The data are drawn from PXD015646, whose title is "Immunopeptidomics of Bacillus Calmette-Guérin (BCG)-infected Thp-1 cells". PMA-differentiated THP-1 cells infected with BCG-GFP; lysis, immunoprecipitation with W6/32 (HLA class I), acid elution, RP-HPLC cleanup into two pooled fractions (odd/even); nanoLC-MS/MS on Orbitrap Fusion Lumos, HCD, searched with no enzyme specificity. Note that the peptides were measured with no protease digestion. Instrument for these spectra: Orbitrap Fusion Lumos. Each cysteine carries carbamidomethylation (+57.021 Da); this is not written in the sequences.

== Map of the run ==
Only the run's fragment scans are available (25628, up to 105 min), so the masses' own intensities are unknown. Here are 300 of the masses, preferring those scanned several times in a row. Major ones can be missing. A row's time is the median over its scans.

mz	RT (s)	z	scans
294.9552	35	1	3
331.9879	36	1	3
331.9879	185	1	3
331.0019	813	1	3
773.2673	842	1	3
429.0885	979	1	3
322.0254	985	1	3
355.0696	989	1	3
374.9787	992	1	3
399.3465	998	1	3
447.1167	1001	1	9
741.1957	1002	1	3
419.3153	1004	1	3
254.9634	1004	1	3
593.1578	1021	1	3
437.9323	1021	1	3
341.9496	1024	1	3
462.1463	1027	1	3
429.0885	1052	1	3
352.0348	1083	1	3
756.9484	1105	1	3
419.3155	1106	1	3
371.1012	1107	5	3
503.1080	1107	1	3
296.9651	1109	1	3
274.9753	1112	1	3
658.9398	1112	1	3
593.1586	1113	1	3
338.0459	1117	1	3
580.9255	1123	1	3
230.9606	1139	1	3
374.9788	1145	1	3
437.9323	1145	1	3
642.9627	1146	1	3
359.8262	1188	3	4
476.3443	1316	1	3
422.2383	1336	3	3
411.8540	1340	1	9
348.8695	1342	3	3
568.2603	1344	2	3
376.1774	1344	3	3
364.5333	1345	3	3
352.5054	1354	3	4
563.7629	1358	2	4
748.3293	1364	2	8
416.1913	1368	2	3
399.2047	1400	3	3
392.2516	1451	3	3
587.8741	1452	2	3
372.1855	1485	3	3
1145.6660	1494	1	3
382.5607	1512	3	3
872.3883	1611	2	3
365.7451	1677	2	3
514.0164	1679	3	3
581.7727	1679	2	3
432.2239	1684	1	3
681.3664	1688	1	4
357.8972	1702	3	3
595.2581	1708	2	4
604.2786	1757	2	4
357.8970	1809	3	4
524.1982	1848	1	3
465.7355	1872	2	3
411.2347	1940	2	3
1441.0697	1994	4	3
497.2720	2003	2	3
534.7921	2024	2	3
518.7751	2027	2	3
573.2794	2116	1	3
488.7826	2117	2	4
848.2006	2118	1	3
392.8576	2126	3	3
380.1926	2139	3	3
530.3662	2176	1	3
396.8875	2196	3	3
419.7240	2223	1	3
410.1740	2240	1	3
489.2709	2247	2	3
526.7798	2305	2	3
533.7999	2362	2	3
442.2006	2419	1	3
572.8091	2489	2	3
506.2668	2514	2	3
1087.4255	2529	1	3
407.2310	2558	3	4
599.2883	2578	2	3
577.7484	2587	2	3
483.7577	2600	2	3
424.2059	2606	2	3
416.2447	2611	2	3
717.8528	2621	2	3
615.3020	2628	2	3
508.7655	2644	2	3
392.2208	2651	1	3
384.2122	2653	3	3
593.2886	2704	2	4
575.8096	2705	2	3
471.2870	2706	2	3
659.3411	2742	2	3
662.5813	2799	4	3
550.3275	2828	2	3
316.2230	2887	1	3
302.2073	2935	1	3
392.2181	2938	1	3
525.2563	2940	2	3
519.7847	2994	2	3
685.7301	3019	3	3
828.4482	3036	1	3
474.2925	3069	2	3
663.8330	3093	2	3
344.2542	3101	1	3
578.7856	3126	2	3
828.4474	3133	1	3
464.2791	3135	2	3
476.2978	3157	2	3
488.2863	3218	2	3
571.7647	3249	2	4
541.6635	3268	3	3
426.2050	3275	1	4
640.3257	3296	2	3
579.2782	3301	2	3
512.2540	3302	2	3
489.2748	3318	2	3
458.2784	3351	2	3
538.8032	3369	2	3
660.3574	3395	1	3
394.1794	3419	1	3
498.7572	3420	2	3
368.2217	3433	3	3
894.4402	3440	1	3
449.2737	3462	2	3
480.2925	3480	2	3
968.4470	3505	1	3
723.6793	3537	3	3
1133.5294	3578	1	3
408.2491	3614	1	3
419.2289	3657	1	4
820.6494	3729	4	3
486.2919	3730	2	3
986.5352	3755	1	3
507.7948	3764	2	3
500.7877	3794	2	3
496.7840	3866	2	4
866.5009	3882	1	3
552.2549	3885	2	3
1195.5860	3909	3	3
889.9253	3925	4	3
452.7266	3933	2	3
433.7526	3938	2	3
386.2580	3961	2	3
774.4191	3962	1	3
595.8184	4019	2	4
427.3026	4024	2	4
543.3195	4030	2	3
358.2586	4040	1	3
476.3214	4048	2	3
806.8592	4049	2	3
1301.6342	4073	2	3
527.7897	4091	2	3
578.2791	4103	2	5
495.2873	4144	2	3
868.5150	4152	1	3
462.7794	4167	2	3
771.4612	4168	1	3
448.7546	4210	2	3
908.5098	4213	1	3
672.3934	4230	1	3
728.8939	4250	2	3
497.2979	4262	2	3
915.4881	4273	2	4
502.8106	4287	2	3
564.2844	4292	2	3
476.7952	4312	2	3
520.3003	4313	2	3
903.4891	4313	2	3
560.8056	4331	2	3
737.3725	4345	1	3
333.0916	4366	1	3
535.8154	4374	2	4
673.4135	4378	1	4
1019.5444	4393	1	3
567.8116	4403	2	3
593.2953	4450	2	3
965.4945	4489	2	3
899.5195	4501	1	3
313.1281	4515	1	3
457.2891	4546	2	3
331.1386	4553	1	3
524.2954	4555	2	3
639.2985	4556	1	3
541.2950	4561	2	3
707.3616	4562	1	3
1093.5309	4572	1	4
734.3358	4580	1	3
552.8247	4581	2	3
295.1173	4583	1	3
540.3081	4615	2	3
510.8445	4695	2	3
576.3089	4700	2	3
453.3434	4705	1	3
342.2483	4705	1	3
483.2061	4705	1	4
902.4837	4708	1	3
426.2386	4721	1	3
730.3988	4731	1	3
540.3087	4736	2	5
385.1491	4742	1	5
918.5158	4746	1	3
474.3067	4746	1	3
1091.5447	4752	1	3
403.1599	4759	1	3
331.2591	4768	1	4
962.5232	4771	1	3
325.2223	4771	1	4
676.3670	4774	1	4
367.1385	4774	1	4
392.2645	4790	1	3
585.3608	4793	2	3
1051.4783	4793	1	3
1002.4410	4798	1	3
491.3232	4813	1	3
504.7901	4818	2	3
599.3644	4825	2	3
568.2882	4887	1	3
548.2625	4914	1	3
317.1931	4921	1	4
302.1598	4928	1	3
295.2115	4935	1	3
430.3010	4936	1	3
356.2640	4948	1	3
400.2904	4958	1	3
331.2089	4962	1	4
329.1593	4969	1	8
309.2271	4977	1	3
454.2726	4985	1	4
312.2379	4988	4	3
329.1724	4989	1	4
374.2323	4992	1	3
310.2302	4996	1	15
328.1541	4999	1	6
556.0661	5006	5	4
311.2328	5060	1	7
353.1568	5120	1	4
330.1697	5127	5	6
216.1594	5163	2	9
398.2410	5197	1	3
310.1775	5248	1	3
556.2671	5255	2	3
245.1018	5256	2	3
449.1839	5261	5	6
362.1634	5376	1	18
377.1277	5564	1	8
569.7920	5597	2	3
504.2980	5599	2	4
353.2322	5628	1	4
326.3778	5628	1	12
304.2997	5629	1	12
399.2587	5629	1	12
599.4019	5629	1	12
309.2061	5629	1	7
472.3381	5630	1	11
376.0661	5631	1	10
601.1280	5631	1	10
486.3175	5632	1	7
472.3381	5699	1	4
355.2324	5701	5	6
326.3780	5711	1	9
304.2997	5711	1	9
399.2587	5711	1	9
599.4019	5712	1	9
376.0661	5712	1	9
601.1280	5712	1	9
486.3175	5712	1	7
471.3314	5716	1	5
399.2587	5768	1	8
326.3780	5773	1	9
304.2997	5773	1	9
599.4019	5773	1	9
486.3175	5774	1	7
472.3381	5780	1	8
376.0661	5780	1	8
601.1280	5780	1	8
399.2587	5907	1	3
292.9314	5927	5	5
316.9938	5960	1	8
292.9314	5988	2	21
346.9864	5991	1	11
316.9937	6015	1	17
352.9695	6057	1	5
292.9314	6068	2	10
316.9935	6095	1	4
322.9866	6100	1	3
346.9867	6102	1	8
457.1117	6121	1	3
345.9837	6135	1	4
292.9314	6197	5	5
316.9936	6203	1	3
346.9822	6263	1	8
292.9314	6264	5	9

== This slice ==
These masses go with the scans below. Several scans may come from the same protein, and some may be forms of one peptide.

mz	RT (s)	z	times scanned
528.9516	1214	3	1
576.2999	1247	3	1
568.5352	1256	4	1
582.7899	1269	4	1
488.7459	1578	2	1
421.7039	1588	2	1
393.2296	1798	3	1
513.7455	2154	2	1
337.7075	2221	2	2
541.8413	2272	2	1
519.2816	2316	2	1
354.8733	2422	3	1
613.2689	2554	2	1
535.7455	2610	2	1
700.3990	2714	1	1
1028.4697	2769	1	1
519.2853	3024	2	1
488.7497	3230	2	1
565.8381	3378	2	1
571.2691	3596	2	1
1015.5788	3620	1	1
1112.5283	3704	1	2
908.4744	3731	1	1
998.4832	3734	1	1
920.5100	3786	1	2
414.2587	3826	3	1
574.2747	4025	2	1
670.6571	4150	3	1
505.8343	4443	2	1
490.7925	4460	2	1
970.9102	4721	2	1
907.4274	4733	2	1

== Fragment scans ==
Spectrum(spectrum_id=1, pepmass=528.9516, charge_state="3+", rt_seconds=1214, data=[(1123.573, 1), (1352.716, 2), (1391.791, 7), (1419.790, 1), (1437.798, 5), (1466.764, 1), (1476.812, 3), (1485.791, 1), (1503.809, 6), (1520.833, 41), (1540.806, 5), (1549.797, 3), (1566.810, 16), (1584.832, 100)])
Shortlist: no peptide assigned

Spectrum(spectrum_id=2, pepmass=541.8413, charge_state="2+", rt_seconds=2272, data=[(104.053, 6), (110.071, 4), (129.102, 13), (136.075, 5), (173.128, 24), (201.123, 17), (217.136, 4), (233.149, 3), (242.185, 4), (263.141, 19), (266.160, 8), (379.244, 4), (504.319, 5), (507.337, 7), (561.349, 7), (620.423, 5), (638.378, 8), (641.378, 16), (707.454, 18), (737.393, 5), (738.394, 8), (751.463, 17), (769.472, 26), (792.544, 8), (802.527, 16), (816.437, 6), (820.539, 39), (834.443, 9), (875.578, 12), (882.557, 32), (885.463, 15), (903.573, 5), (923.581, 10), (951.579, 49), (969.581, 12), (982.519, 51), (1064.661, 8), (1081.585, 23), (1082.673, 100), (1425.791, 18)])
Shortlist: {"SLIKHKIML": 0.99}
From: V-type proton ATPase catalytic subunit A (ATP6V1A, P38606, Homo sapiens)
Assignments:
104.05 → Imm-M
110.07 → Imm-H
173.13 → a2
201.12 → b2
242.19 → IK internal
263.14 → y2
266.16 → KH internal
379.24 → IKH internal
504.32 → y4
507.34 → IKHK internal
561.35 → b5-H2O
641.38 → y5
707.45 → b6
769.47 → y6
792.54 → a7
802.53 → b7-H2O
820.54 → b7
882.56 → y7
923.58 → a8
951.58 → b8
1082.67 → prec

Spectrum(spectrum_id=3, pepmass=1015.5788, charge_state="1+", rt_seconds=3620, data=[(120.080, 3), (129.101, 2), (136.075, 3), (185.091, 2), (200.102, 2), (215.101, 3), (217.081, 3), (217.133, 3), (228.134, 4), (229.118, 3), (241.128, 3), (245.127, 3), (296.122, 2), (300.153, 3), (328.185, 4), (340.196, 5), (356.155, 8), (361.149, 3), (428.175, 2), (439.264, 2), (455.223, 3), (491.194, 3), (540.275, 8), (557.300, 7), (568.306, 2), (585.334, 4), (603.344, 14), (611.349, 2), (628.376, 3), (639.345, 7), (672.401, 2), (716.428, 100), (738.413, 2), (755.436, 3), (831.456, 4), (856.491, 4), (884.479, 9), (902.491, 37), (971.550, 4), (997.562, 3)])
Shortlist: {"ALDTRVVEL": 0.98}
From: C-type lectin domain family 11 member A (CLEC11A, Q9Y240, Homo sapiens)
Assignments:
217.08 → DT internal
229.12 → LD internal
300.15 → b3
328.19 → VVE internal
540.28 → b5-NH3
557.30 → b5
639.35 → b6-NH3
716.43 → y6
738.41 → b7-NH3
755.44 → b7
831.46 → y7
884.48 → b8
997.56 → prec-H2O

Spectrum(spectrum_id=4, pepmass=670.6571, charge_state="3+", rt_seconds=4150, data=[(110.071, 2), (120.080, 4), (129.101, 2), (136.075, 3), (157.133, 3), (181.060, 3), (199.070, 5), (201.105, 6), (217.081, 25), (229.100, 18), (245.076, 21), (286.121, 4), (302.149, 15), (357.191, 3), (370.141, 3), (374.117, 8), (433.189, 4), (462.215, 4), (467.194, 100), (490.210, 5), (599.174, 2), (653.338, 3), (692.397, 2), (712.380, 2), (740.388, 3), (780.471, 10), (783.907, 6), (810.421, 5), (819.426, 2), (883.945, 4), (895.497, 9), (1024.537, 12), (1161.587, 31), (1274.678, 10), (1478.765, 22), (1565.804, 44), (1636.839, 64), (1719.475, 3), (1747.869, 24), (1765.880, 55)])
Shortlist: {"DEEASGFIHEDHLRELL": 0.99}
From: Myosin regulatory light polypeptide 9 (MYL9, P24844, Homo sapiens)
Assignments:
110.07 → Imm-H
120.08 → Imm-F
217.08 → a2
245.08 → b2
374.12 → b3
780.47 → y6
895.50 → y7
1024.54 → y8
1161.59 → y9
1274.68 → y10
1478.77 → y12
1565.80 → y13
1636.84 → y14
1747.87 → y15-H2O
1765.88 → y15

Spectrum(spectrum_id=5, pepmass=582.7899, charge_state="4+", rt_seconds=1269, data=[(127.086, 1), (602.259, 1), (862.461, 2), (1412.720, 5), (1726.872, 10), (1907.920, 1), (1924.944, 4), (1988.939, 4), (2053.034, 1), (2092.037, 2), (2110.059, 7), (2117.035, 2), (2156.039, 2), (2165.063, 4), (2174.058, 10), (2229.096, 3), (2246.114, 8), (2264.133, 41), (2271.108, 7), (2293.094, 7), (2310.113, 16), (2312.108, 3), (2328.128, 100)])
Shortlist: {"GPGKM[+15.9949]DKGEHRQERRDRPY": 0.90}
From: RNA-binding protein EWS (EWSR1, Q01844, Homo sapiens)
Assignments:
127.09 → a2
602.26 → b6
862.46 → y6
1412.72 → y10
1726.87 → y13
1924.94 → y15-CH4SO
1988.94 → y15
2053.03 → y16-CH4SO
2110.06 → y17-CH4SO
2117.04 → y16
2156.04 → y17-H2O
2174.06 → y17
2271.11 → y18
2328.13 → prec

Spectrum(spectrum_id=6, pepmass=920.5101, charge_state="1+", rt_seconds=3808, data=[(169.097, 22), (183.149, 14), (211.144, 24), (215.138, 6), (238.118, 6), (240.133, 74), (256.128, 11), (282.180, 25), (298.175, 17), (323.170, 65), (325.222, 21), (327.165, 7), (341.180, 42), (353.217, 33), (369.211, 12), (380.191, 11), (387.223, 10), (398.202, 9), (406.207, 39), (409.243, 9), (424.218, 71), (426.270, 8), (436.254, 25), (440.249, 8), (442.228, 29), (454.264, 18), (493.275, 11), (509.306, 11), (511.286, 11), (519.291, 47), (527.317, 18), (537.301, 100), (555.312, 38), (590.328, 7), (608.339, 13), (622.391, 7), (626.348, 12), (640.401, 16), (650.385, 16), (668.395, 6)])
Shortlist: {"IPAATTIAY": 0.99}
From: Gasdermin-E (GSDME, O60443, Homo sapiens)
Assignments:
183.15 → a2
211.14 → b2
240.13 → PAA internal
282.18 → b3
325.22 → a4
341.18 → PAAT internal
353.22 → b4
387.22 → ATTI internal
426.27 → a5
436.25 → b5-H2O
442.23 → PAATT internal
454.26 → b5
527.32 → a6
537.30 → b6-H2O
555.31 → b6
640.40 → a7
650.39 → b7-H2O
668.40 → b7

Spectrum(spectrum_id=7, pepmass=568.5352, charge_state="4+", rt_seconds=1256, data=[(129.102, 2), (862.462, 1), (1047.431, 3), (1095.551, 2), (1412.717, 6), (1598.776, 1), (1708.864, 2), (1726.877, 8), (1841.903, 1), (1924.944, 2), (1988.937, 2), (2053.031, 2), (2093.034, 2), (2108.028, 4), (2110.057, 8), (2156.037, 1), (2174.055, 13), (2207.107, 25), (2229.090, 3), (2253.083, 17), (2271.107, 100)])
Compared with scan 5, the neutral mass is about 57.02 Da lighter. The peaks in common include that scan's y6, y10, y13, y15 and y17.
Shortlist: {"PGKM[+15.9949]DKGEHRQERRDRPY": 0.90}
From: RNA-binding protein EWS (EWSR1, Q01844, Homo sapiens)
Assignments:
862.46 → y6
1412.72 → y10
1598.78 → y12
1708.86 → y13-H2O
1726.88 → y13
1841.90 → y14
1924.94 → y15-CH4SO
1988.94 → y15
2053.03 → y16-CH4SO
2110.06 → y17-CH4SO
2156.04 → y17-H2O
2174.06 → y17
2271.11 → prec

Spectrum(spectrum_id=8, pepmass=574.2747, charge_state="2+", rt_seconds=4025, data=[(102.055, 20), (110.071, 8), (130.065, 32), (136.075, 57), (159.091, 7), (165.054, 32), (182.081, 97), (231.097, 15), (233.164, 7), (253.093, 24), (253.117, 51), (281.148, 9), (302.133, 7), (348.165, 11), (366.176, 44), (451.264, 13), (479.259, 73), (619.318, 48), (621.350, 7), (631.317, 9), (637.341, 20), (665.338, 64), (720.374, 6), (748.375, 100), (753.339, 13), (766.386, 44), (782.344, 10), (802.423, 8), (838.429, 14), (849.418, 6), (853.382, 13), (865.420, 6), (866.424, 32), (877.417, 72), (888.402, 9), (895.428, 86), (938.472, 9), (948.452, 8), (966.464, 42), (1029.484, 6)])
Shortlist: {"HDIIWTEAY": 0.99}
From: Voltage-dependent calcium channel subunit alpha-2/delta-4 (CACNA2D4, Q7Z3S7, Homo sapiens)
Assignments:
102.06 → Imm-E
110.07 → Imm-H
136.08 → Imm-Y
159.09 → Imm-W
182.08 → y1
231.10 → TE internal
253.09 → b2
253.12 → y2
302.13 → TEA internal
348.17 → b3-H2O
366.18 → b3
451.26 → a4
479.26 → b4
637.34 → a5
665.34 → b5
748.38 → b6-H2O
766.39 → b6
877.42 → b7-H2O
895.43 → b7
938.47 → a8
948.45 → b8-H2O
966.46 → b8

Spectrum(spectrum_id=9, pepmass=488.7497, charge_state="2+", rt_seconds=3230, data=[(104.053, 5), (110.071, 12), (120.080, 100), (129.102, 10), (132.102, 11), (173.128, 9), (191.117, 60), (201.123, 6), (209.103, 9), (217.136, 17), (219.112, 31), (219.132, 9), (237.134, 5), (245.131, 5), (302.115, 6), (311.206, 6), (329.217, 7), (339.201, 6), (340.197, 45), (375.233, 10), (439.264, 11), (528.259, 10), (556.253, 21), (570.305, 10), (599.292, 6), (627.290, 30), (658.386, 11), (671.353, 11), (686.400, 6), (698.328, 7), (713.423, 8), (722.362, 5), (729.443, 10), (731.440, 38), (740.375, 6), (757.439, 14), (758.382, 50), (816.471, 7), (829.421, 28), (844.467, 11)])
Shortlist: {"FASTMVHAL": 0.99}
From: Protein VAC14 homolog (VAC14, Q08AM6, Homo sapiens)
Assignments:
104.05 → Imm-M
110.07 → Imm-H
120.08 → Imm-F
132.10 → y1
191.12 → a2
209.10 → HA internal
219.11 → b2
237.13 → VH internal
340.20 → y3
439.26 → y4
570.31 → y5
671.35 → y6
740.38 → y7-H2O
758.38 → y7
829.42 → y8

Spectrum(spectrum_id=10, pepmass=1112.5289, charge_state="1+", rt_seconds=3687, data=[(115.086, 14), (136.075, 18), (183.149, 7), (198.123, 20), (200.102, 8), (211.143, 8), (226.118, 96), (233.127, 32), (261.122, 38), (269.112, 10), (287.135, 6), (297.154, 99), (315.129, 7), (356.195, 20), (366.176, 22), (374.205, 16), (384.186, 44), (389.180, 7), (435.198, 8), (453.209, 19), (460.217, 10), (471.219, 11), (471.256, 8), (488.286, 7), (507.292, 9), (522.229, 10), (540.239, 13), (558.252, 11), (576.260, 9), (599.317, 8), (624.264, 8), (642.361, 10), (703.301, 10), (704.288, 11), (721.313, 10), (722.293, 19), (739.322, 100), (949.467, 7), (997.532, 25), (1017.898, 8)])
Shortlist: {"YPLPQASSSY": 0.99}
From: Heterogeneous nuclear ribonucleoprotein L-like (HNRNPLL, Q8WVV9, Homo sapiens)
Assignments:
136.08 → Imm-Y
233.13 → a2
261.12 → b2
269.11 → y2
287.14 → QAS internal
297.15 → PQA internal
374.21 → b3
384.19 → PQAS internal
471.22 → PQASS internal
471.26 → b4
507.29 → PLPQA internal
558.25 → PQASSS internal
599.32 → b5
624.26 → y6-H2O
721.31 → y7-H2O
722.29 → y7-NH3
739.32 → y7
949.47 → y9

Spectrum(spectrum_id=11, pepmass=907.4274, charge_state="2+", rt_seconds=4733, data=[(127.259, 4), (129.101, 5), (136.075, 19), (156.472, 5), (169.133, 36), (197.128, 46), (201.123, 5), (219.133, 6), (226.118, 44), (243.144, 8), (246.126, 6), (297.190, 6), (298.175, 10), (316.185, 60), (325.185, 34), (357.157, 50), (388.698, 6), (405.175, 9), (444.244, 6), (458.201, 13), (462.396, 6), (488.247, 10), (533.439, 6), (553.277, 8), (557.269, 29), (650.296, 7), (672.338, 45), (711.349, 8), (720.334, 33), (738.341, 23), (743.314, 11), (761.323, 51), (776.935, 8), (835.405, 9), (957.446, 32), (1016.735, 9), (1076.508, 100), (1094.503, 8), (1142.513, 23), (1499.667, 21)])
Shortlist: {"YSYPQVPGSYPMQPVT": 0.90}
From: RNA-binding protein EWS (EWSR1, Q01844, Homo sapiens)
Assignments:
136.08 → Imm-Y
169.13 → VP-CO internal
197.13 → VP internal
201.12 → y2-H2O
219.13 → y2
226.12 → PQ internal
298.18 → y3-H2O
316.19 → y3
325.19 → PQV internal
357.16 → PMQ internal
405.18 → PGSY internal
444.24 → y4
488.25 → YPQV internal
553.28 → PMQPV internal
557.27 → y5-H2O
672.34 → y6
720.33 → b6-H2O
738.34 → b6
835.41 → b7
1076.51 → y10
1142.51 → b10

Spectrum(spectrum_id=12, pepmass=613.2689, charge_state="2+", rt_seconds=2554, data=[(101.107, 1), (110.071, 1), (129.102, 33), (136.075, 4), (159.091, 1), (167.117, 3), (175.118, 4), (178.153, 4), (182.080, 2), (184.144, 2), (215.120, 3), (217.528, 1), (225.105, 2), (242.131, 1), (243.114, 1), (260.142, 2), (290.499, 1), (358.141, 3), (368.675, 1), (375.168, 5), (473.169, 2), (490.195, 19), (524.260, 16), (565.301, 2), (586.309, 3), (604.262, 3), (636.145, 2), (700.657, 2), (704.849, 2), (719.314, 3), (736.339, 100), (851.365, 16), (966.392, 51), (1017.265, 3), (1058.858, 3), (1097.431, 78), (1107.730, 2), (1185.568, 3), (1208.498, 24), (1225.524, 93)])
Shortlist: {"KMDDPDYWR": 0.99}
From: Ribosome biogenesis protein BOP1 (BOP1, Q14137, Homo sapiens)
Assignments:
101.11 → a1
136.08 → Imm-Y
159.09 → Imm-W
175.12 → y1
242.13 → b2-H2O
243.11 → b2-NH3
260.14 → b2
358.14 → b3-NH3
368.68 → y5^2
375.17 → b3
473.17 → b4-NH3
490.20 → b4
524.26 → y3
604.26 → prec-H2O^2
719.31 → y5-NH3
736.34 → y5
851.37 → y6
966.39 → y7
1097.43 → y8
1225.52 → prec

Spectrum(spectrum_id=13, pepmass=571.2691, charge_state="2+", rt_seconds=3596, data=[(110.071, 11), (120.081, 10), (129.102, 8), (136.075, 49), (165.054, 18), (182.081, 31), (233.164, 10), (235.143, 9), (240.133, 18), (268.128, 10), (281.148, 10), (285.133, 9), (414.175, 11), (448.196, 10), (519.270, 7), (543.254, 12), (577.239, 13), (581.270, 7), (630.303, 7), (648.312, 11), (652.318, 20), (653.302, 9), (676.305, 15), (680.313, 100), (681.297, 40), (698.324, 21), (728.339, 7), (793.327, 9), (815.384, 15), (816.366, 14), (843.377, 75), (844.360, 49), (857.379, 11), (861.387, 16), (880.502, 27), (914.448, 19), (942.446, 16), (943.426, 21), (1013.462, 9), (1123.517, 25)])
Shortlist: {"QGVEFHYVY": 0.99}
From: Delta(14)-sterol reductase LBR (LBR, Q14739, Homo sapiens)
Assignments:
110.07 → Imm-H
120.08 → Imm-F
136.08 → Imm-Y
182.08 → y1
268.13 → b3-NH3
281.15 → y2
285.13 → FH internal
414.18 → EFH internal
448.20 → FHY internal
543.25 → b5-H2O
577.24 → EFHY internal
581.27 → y4
680.31 → b6-H2O
681.30 → b6-NH3
698.32 → b6
728.34 → y5
843.38 → b7-H2O
844.36 → b7-NH3
857.38 → y6
861.39 → b7
942.45 → b8-H2O
943.43 → b8-NH3
1013.46 → y8

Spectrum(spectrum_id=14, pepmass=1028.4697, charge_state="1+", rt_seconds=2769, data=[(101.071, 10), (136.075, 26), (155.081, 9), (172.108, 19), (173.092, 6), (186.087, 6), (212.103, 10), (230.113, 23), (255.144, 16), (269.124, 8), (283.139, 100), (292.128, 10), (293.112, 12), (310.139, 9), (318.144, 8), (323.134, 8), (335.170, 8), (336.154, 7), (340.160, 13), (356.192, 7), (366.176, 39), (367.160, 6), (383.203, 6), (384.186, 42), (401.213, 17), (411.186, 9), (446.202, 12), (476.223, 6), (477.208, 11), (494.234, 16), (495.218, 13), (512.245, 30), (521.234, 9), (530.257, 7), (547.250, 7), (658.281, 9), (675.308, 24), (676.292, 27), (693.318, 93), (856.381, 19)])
Shortlist: {"TAYPGQTQY": 0.95}
From: Protein phosphatase EYA3 (EYA3, Q99504, Homo sapiens)
Assignments:
101.07 → Imm-Q
136.08 → Imm-Y
173.09 → b2
283.14 → PGQ internal
292.13 → y2-H2O
310.14 → y2
318.14 → YPG internal
336.15 → b3
384.19 → PGQT internal
411.19 → y3
446.20 → YPGQ internal
512.25 → PGQTQ internal
521.23 → y4-H2O
675.31 → y6-H2O
676.29 → y6-NH3
693.32 → y6
856.38 → y7

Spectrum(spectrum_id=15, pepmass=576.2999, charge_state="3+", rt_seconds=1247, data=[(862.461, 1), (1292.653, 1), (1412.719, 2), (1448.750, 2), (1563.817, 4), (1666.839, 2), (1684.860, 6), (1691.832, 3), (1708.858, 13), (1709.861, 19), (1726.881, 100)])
Shortlist: {"KGEHRQERRDRPY": 0.90}
From: RNA-binding protein EWS (EWSR1, Q01844, Homo sapiens)
Assignments:
862.46 → y6
1292.65 → b10
1412.72 → y10
1448.75 → b11
1726.88 → prec

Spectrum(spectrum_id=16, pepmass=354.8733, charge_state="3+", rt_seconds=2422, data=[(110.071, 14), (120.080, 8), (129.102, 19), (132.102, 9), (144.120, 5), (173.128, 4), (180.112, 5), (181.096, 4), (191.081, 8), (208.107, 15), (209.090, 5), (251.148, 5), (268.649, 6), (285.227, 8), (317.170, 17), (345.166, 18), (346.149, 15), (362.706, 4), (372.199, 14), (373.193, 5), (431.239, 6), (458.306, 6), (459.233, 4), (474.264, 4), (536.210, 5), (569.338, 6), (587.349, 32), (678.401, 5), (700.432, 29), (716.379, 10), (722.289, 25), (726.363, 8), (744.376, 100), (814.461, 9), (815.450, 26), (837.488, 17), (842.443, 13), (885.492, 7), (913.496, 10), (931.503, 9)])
Shortlist: {"QPHLERVAI": 0.99}
From: DEP domain-containing protein 1A (DEPDC1, Q5TB30, Homo sapiens)
Assignments:
110.07 → Imm-H
132.10 → y1
208.11 → b2-H2O
209.09 → b2-NH3
251.15 → HL internal
345.17 → b3-H2O
346.15 → b3-NH3
372.20 → b6-H2O^2
458.31 → y4
459.23 → b4-NH3
569.34 → y5-H2O
587.35 → y5
700.43 → y6
744.38 → b6-NH3
837.49 → y7
913.50 → b8-H2O
931.50 → b8

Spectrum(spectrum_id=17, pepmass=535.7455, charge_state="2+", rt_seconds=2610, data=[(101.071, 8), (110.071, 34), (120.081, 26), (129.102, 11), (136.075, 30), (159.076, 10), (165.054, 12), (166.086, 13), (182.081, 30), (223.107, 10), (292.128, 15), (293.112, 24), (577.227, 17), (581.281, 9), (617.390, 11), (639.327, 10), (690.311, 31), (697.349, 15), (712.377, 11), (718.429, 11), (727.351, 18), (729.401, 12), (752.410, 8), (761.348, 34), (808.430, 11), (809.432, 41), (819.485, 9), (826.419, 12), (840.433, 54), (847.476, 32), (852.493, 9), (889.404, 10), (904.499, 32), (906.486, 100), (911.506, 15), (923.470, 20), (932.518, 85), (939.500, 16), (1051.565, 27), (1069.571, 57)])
Shortlist: {"DAM[+15.9949]KDLAQY": 0.99}
From: Guanine nucleotide exchange factor VAV3 (VAV3, Q9UKW4, Homo sapiens)
Assignments:
101.07 → Imm-Q
136.08 → Imm-Y
159.08 → a2
182.08 → y1
292.13 → y2-H2O
293.11 → y2-NH3
577.23 → b5
690.31 → b6
697.35 → b7-CH4SO
761.35 → b7
889.40 → b8
Probably mixed in: FADKHIQVL (2+, m/z 535.80): b6 712.38, b7 840.43, y7 852.49, b8 939.50

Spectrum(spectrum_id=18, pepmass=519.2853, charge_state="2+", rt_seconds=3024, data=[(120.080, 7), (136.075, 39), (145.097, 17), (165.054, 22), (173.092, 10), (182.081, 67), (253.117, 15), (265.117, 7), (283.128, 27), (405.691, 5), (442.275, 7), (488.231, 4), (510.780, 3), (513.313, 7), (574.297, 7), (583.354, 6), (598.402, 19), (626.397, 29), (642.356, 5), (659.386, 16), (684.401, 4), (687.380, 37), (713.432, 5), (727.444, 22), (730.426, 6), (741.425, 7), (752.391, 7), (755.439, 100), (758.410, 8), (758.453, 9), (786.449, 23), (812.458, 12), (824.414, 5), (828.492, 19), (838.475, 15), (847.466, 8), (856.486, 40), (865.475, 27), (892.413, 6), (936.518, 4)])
Shortlist: {"TAIRALETY": 0.99}
From: RNA polymerase II elongation factor ELL2 (ELL2, O00472, Homo sapiens)
Assignments:
136.08 → Imm-Y
145.10 → a2
173.09 → b2
182.08 → y1
265.12 → y2-H2O
283.13 → y2
442.28 → b4
513.31 → b5
598.40 → a6
626.40 → b6
727.44 → a7
752.39 → y6
755.44 → b7
828.49 → a8
838.48 → b8-H2O
847.47 → y7-H2O
856.49 → b8
865.48 → y7
936.52 → y8

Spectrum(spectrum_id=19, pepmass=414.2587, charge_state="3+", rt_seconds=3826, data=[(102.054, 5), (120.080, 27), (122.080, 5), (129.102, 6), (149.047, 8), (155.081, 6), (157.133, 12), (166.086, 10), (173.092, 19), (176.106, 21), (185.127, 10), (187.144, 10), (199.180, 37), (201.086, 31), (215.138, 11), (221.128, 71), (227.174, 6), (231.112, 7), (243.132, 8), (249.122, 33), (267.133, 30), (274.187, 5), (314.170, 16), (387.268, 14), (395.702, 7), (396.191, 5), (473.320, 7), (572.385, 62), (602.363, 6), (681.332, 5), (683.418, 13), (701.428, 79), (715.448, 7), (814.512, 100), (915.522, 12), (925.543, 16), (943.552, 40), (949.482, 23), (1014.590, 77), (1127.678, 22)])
Shortlist: {"LLAELEGKLRV": 0.99}
From: TNF receptor-associated factor 1 (TRAF1, Q13077, Homo sapiens)
Assignments:
102.05 → Imm-E
157.13 → LA-CO internal
173.09 → AE-CO internal
185.13 → LA internal
199.18 → a2
201.09 → AE internal
215.14 → EL-CO internal
227.17 → b2
243.13 → EL internal
274.19 → y2
314.17 → LAE internal
387.27 → y3
572.39 → y5
683.42 → y6-H2O
701.43 → y6
814.51 → y7
925.54 → y8-H2O
943.55 → y8
1014.59 → y9
1127.68 → y10

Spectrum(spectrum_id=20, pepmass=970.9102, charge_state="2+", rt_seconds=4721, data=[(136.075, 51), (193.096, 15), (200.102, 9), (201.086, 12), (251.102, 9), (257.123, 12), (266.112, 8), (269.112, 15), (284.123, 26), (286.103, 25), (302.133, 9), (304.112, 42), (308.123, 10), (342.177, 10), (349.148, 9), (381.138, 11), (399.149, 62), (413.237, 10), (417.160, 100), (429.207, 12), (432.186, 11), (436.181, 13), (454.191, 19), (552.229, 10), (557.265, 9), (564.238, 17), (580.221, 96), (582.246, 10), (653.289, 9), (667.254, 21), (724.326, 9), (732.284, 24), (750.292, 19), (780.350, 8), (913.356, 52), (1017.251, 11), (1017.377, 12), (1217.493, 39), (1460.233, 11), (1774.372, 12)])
Shortlist: {"[+42.0106]-ASTDYSTYSQAAAQQGYS": 0.99}
From: RNA-binding protein EWS (EWSR1, Q01844, Homo sapiens)
Assignments:
136.08 → Imm-Y
200.10 → QA internal
201.09 → b2
251.10 → y2-H2O
257.12 → QQ internal
269.11 → y2
284.12 → b3-H2O
286.10 → STD-H2O internal
302.13 → b3
304.11 → STD internal
308.12 → y3-H2O
342.18 → QAAA internal
349.15 → QGY internal
399.15 → b4-H2O
417.16 → b4
436.18 → y4-H2O
454.19 → y4
552.23 → a5
564.24 → y5-H2O
580.22 → b5
582.25 → y5
653.29 → y6
667.25 → b6
724.33 → y7
750.29 → b7-H2O
913.36 → b8-H2O
1217.49 → b11

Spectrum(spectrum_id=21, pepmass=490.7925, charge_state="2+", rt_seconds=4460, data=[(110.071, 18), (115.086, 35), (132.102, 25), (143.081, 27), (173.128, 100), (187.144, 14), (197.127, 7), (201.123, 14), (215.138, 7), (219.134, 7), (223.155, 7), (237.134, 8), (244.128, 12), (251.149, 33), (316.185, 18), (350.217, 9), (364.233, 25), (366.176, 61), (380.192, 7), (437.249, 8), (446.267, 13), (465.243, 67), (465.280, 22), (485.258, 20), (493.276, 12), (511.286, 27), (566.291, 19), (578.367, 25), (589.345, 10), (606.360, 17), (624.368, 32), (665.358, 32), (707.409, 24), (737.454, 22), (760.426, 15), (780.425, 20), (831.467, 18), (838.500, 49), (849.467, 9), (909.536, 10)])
Shortlist: {"AATLLHLEL": 0.99}
From: Leucine-rich repeat-containing protein 14 (LRRC14, Q15048, Homo sapiens)
Assignments:
110.07 → Imm-H
115.09 → a2
132.10 → y1
143.08 → b2
244.13 → b3
364.23 → LLH internal
380.19 → HLE internal
446.27 → y8-H2O^2
465.28 → TLLH internal
493.28 → y4-H2O
511.29 → y4
589.35 → b6-H2O
606.36 → y5-H2O
624.37 → y5
737.45 → y6
831.47 → b8-H2O
838.50 → y7
909.54 → y8

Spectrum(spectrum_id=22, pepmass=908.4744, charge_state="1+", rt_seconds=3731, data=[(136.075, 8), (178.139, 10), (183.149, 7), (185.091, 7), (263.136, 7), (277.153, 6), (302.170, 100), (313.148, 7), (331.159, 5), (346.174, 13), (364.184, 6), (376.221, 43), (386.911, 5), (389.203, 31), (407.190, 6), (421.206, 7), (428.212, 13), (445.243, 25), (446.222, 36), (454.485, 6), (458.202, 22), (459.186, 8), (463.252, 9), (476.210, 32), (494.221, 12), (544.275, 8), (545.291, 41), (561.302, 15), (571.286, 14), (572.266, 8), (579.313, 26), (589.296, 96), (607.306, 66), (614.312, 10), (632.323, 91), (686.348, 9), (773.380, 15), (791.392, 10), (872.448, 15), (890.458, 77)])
Shortlist: {"YLSVGSPSV": 0.99}
From: Centromere protein C (CENPC, Q03188, Homo sapiens)
Assignments:
136.08 → Imm-Y
185.09 → SP internal
277.15 → b2
302.17 → y3
331.16 → SVGS internal
364.18 → b3
389.20 → y4
428.21 → y5-H2O
445.24 → b4-H2O
446.22 → y5
463.25 → b4
545.29 → y6
579.31 → a6
589.30 → b6-H2O
607.31 → b6
614.31 → y7-H2O
632.32 → y7
686.35 → b7-H2O
773.38 → b8-H2O
791.39 → b8
890.46 → prec-H2O

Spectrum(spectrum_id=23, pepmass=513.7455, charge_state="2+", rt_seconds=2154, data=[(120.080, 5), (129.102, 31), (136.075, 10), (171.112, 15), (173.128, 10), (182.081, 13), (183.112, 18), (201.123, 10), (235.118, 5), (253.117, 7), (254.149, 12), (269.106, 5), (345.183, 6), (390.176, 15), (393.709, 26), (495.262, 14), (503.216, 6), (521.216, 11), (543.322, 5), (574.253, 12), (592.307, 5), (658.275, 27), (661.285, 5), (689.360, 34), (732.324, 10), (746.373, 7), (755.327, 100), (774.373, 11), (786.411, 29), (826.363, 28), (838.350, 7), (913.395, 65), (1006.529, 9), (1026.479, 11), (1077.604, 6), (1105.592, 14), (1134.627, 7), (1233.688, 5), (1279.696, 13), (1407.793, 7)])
Shortlist: {"ISAPHMHAY": 0.99}
From: Protein-L-isoaspartate(D-aspartate) O-methyltransferase (PCMT1, P22061, Homo sapiens)
Assignments:
136.08 → Imm-Y
173.13 → a2
182.08 → y1
183.11 → b2-H2O
201.12 → b2
235.12 → PH internal
253.12 → y2
254.15 → b3-H2O
269.11 → HM internal
390.18 → y3
503.22 → PHMH internal
521.22 → y4
574.25 → PHMHA internal
658.28 → y5
746.37 → a7
755.33 → y6
774.37 → b7
826.36 → y7
913.40 → y8
1026.48 → prec

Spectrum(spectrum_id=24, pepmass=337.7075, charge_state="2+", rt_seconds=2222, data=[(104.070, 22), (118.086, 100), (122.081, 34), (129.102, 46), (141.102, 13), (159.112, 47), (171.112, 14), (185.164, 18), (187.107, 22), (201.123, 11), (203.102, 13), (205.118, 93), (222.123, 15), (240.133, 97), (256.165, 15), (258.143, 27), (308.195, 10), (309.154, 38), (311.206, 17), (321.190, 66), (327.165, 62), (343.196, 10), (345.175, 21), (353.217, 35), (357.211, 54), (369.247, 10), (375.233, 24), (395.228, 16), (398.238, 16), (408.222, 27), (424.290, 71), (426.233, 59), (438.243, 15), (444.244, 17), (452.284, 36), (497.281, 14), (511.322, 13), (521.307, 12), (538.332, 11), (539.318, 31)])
Shortlist: unknown

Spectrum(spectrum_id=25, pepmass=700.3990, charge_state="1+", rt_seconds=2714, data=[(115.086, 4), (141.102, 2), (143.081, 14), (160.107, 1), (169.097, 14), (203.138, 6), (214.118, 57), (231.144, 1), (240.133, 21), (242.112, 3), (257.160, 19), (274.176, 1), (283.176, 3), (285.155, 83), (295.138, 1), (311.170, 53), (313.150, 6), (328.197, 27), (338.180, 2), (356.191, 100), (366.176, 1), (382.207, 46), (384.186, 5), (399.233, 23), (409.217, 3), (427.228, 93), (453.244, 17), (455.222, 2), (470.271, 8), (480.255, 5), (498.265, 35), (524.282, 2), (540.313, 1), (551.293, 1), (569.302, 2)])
Shortlist: {"AAAAAAAAL": 0.90}
From: Class E basic helix-loop-helix protein 22 (BHLHE22, Q8NFJ8, Homo sapiens) (or a close relative)
Assignments:
115.09 → a2
143.08 → b2
203.14 → y2
214.12 → b3
257.16 → a4
274.18 → y3
285.16 → b4
328.20 → a5
338.18 → b5-H2O
356.19 → b5
399.23 → a6
409.22 → b6-H2O
427.23 → b6
470.27 → a7
480.26 → b7-H2O
498.27 → b7
551.29 → b8-H2O
569.30 → b8

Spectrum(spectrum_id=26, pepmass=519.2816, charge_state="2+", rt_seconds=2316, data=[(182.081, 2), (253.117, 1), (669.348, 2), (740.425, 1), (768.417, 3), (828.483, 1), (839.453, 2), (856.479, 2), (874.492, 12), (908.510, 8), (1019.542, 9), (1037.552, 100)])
Shortlist: {"EMRRLVAY": 0.90}
From: Class E basic helix-loop-helix protein 22 (BHLHE22, Q8NFJ8, Homo sapiens)
Assignments:
182.08 → y1
253.12 → y2
669.35 → b5-NH3
768.42 → b6-NH3
828.48 → a7
839.45 → b7-NH3
856.48 → b7
908.51 → y7
1037.55 → prec

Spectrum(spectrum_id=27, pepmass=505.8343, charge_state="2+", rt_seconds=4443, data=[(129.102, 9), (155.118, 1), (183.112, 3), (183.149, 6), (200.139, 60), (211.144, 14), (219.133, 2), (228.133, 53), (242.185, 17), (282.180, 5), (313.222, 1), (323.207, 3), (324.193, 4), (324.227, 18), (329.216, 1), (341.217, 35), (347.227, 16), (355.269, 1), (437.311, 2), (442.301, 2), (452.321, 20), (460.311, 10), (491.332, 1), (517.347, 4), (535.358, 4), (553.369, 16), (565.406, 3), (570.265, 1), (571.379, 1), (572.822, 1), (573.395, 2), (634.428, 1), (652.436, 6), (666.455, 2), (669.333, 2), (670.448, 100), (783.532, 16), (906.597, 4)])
Shortlist: {"NLIPILKTV": 0.99}
From: Non-receptor tyrosine-protein kinase TYK2 (TYK2, P29597, Homo sapiens)
Assignments:
183.15 → IP-CO internal
200.14 → a2
211.14 → IP internal
219.13 → y2
228.13 → b2
242.19 → LK internal
313.22 → a3
323.21 → b3-H2O
324.19 → b3-NH3
324.23 → LIP internal
329.22 → y3-H2O
341.22 → b3
347.23 → y3
355.27 → ILK internal
437.31 → LIPI internal
442.30 → y4-H2O
452.32 → PILK internal
460.31 → y4
553.37 → PILKT internal
573.40 → y5
652.44 → y6-H2O
670.45 → y6
783.53 → y7

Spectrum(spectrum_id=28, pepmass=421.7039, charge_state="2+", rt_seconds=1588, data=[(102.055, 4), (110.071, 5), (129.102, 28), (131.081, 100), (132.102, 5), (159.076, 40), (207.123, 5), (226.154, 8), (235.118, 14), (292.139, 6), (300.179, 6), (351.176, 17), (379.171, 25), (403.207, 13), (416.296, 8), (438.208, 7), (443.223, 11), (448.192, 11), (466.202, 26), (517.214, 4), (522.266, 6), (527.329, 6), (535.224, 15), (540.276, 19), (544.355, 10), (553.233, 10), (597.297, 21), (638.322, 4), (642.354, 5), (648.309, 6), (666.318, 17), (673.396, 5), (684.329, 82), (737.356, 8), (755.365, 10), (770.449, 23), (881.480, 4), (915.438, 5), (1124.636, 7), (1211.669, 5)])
Shortlist: {"SASGPHSSL": 0.99}
From: ADP-dependent glucokinase (ADPGK, Q9BRR6, Homo sapiens)
Assignments:
110.07 → Imm-H
131.08 → a2
132.10 → y1
159.08 → b2
207.12 → PH-CO internal
235.12 → PH internal
292.14 → GPH internal
379.17 → SGPH internal
443.22 → y4
522.27 → y5-H2O
540.28 → y5
597.30 → y6
666.32 → y7-H2O
684.33 → y7
737.36 → y8-H2O
755.37 → y8

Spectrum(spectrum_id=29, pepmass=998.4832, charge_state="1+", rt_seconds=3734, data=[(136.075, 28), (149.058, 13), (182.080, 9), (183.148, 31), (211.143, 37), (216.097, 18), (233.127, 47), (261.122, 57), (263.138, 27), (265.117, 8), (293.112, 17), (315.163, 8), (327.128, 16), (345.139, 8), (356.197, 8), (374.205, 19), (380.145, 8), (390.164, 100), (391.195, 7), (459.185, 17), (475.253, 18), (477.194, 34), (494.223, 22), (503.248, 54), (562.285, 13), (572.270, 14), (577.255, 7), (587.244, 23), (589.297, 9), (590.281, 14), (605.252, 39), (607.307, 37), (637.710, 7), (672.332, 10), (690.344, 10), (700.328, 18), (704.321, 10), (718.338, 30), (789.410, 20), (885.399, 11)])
Shortlist: {"LPYESQVY": 0.99}
From: Syntaxin-binding protein 1 (STXBP1, P61764, Homo sapiens)
Assignments:
136.08 → Imm-Y
182.08 → y1
183.15 → a2
211.14 → b2
263.14 → y2-H2O
315.16 → SQV internal
327.13 → ESQ-H2O internal
345.14 → ESQ internal
374.21 → b3
380.15 → YES internal
390.16 → PYE internal
391.20 → y3-H2O
475.25 → a4
477.19 → PYES internal
503.25 → b4
562.29 → a5
572.27 → b5-H2O
590.28 → b5
605.25 → PYESQ internal
690.34 → a6
700.33 → b6-H2O
704.32 → PYESQV internal
718.34 → b6
885.40 → y7

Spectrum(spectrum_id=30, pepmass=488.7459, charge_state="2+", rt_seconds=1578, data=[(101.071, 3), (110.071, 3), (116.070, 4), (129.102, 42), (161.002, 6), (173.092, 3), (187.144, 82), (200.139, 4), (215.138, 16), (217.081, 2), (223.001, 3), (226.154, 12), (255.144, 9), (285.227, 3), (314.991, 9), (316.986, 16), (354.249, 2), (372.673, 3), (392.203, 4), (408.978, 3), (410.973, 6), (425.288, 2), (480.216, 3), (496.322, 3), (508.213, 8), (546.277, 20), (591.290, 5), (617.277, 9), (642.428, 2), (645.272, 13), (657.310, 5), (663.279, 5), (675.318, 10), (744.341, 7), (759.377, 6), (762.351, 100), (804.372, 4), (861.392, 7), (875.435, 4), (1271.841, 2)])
Shortlist: {"TLSEGPHHV": 0.99}
From: Dynamin-like GTPase OPA1, mitochondrial (OPA1, O60313, Homo sapiens)
Assignments:
110.07 → Imm-H
187.14 → a2
215.14 → b2
217.08 → SE internal
255.14 → y2
372.67 → y7-H2O^2
392.20 → y3
546.28 → y5
657.31 → y6-H2O
675.32 → y6
744.34 → y7-H2O
762.35 → y7
875.44 → y8

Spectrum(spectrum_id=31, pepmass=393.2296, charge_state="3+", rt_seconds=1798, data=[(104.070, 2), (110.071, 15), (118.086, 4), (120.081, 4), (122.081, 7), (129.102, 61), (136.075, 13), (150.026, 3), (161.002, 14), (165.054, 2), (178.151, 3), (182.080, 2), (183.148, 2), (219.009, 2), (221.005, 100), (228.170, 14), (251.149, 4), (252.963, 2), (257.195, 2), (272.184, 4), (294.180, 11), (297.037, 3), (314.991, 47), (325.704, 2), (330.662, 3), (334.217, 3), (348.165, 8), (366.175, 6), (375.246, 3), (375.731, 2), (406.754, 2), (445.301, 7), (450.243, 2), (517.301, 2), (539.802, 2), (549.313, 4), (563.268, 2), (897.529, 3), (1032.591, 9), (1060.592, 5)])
Shortlist: {"HLDKKKFYV": 0.99}
From: Solute carrier family 25 member 44 (SLC25A44, Q96H78, Homo sapiens)
Assignments:
110.07 → Imm-H
118.09 → y1
120.08 → Imm-F
136.08 → Imm-Y
251.15 → b2
348.17 → b3-H2O
366.18 → b3
375.73 → b6^2
406.75 → y6^2
897.53 → b7
1032.59 → a8
1060.59 → b8

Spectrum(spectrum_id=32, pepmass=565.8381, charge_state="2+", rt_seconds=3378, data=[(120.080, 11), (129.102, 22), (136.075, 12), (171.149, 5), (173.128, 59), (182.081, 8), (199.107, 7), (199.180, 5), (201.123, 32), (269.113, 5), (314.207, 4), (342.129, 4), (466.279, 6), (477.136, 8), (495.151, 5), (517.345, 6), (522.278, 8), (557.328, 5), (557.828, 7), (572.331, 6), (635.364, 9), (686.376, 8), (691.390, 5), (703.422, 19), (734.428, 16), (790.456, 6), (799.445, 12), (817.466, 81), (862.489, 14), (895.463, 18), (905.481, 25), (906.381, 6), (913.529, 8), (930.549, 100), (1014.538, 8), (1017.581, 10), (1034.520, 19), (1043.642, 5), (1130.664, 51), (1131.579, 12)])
Shortlist: {"SLLNWRTKL": 0.99}
From: pre-rRNA 2'-O-ribose RNA methyltransferase FTSJ3 (FTSJ3, Q8IY81, Homo sapiens)
Assignments:
173.13 → a2
201.12 → b2
314.21 → b3
517.35 → y4
557.33 → prec-NH3^2
572.33 → WRTK internal
703.42 → y5
817.47 → y6
913.53 → y7-NH3
930.55 → y7
1043.64 → y8
1130.66 → prec
Probably mixed in: DLRHLVQSY (2+, m/z 565.80): y1 182.08, y2 269.11, b4 522.28, b5 635.36, b6 734.43, b7 862.49

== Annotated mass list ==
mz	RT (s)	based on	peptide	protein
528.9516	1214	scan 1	unassigned	-
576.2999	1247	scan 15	KGEHRQERRDRPY	EWSR1
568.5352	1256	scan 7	PGKM[+15.9949]DKGEHRQERRDRPY	EWSR1
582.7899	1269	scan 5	GPGKM[+15.9949]DKGEHRQERRDRPY	EWSR1
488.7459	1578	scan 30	TLSEGPHHV	OPA1
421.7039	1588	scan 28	SASGPHSSL	ADPGK
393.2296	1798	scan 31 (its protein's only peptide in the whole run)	HLDKKKFYV	SLC25A44 (rests on one peptide)
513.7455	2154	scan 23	ISAPHMHAY	PCMT1
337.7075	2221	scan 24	unassigned	-
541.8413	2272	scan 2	SLIKHKIML	ATP6V1A
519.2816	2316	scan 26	EMRRLVAY	BHLHE22
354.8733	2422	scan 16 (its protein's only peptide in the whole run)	QPHLERVAI	DEPDC1 (rests on one peptide)
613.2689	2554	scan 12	KMDDPDYWR	BOP1
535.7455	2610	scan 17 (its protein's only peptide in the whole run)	DAM[+15.9949]KDLAQY	VAV3 (rests on one peptide)
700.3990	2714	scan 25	AAAAAAAAL	BHLHE22 (or a close relative)
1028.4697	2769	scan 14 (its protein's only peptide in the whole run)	TAYPGQTQY	EYA3 (rests on one peptide)
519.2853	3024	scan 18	TAIRALETY	ELL2
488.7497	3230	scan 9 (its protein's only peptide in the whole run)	FASTMVHAL	VAC14 (rests on one peptide)
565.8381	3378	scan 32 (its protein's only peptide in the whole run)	SLLNWRTKL	FTSJ3 (rests on one peptide)
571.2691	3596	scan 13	QGVEFHYVY	LBR
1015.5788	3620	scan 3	ALDTRVVEL	CLEC11A
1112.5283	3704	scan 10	YPLPQASSSY	HNRNPLL
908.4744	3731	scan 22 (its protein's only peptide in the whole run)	YLSVGSPSV	CENPC (rests on one peptide)
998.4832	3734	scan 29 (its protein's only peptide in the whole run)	LPYESQVY	STXBP1 (rests on one peptide)
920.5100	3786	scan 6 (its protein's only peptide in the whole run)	IPAATTIAY	GSDME (rests on one peptide)
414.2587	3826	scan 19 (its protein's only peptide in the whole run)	LLAELEGKLRV	TRAF1 (rests on one peptide)
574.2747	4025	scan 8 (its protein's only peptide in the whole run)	HDIIWTEAY	CACNA2D4 (rests on one peptide)
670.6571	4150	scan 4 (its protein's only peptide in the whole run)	DEEASGFIHEDHLRELL	MYL9 (rests on one peptide)
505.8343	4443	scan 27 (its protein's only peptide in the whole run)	NLIPILKTV	TYK2 (rests on one peptide)
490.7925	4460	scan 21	AATLLHLEL	LRRC14
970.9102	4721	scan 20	[+42.0106]-ASTDYSTYSQAAAQQGYS	EWSR1
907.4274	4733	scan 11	YSYPQVPGSYPMQPVT	EWSR1

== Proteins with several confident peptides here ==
- Scans 5, 7, 11, 15 and 20: 5 peptides of RNA-binding protein EWS (EWSR1, Q01844, Homo sapiens). These scans cover residues 2-19, 170-185 and 638-656 of its 656 residues.
- Scans 25 and 26: 2 peptides of Class E basic helix-loop-helix protein 22 (BHLHE22, Q8NFJ8, Homo sapiens). These scans cover residues 302-309 and 326-334 of its 381 residues. 1 of the peptides could also come from a close relative.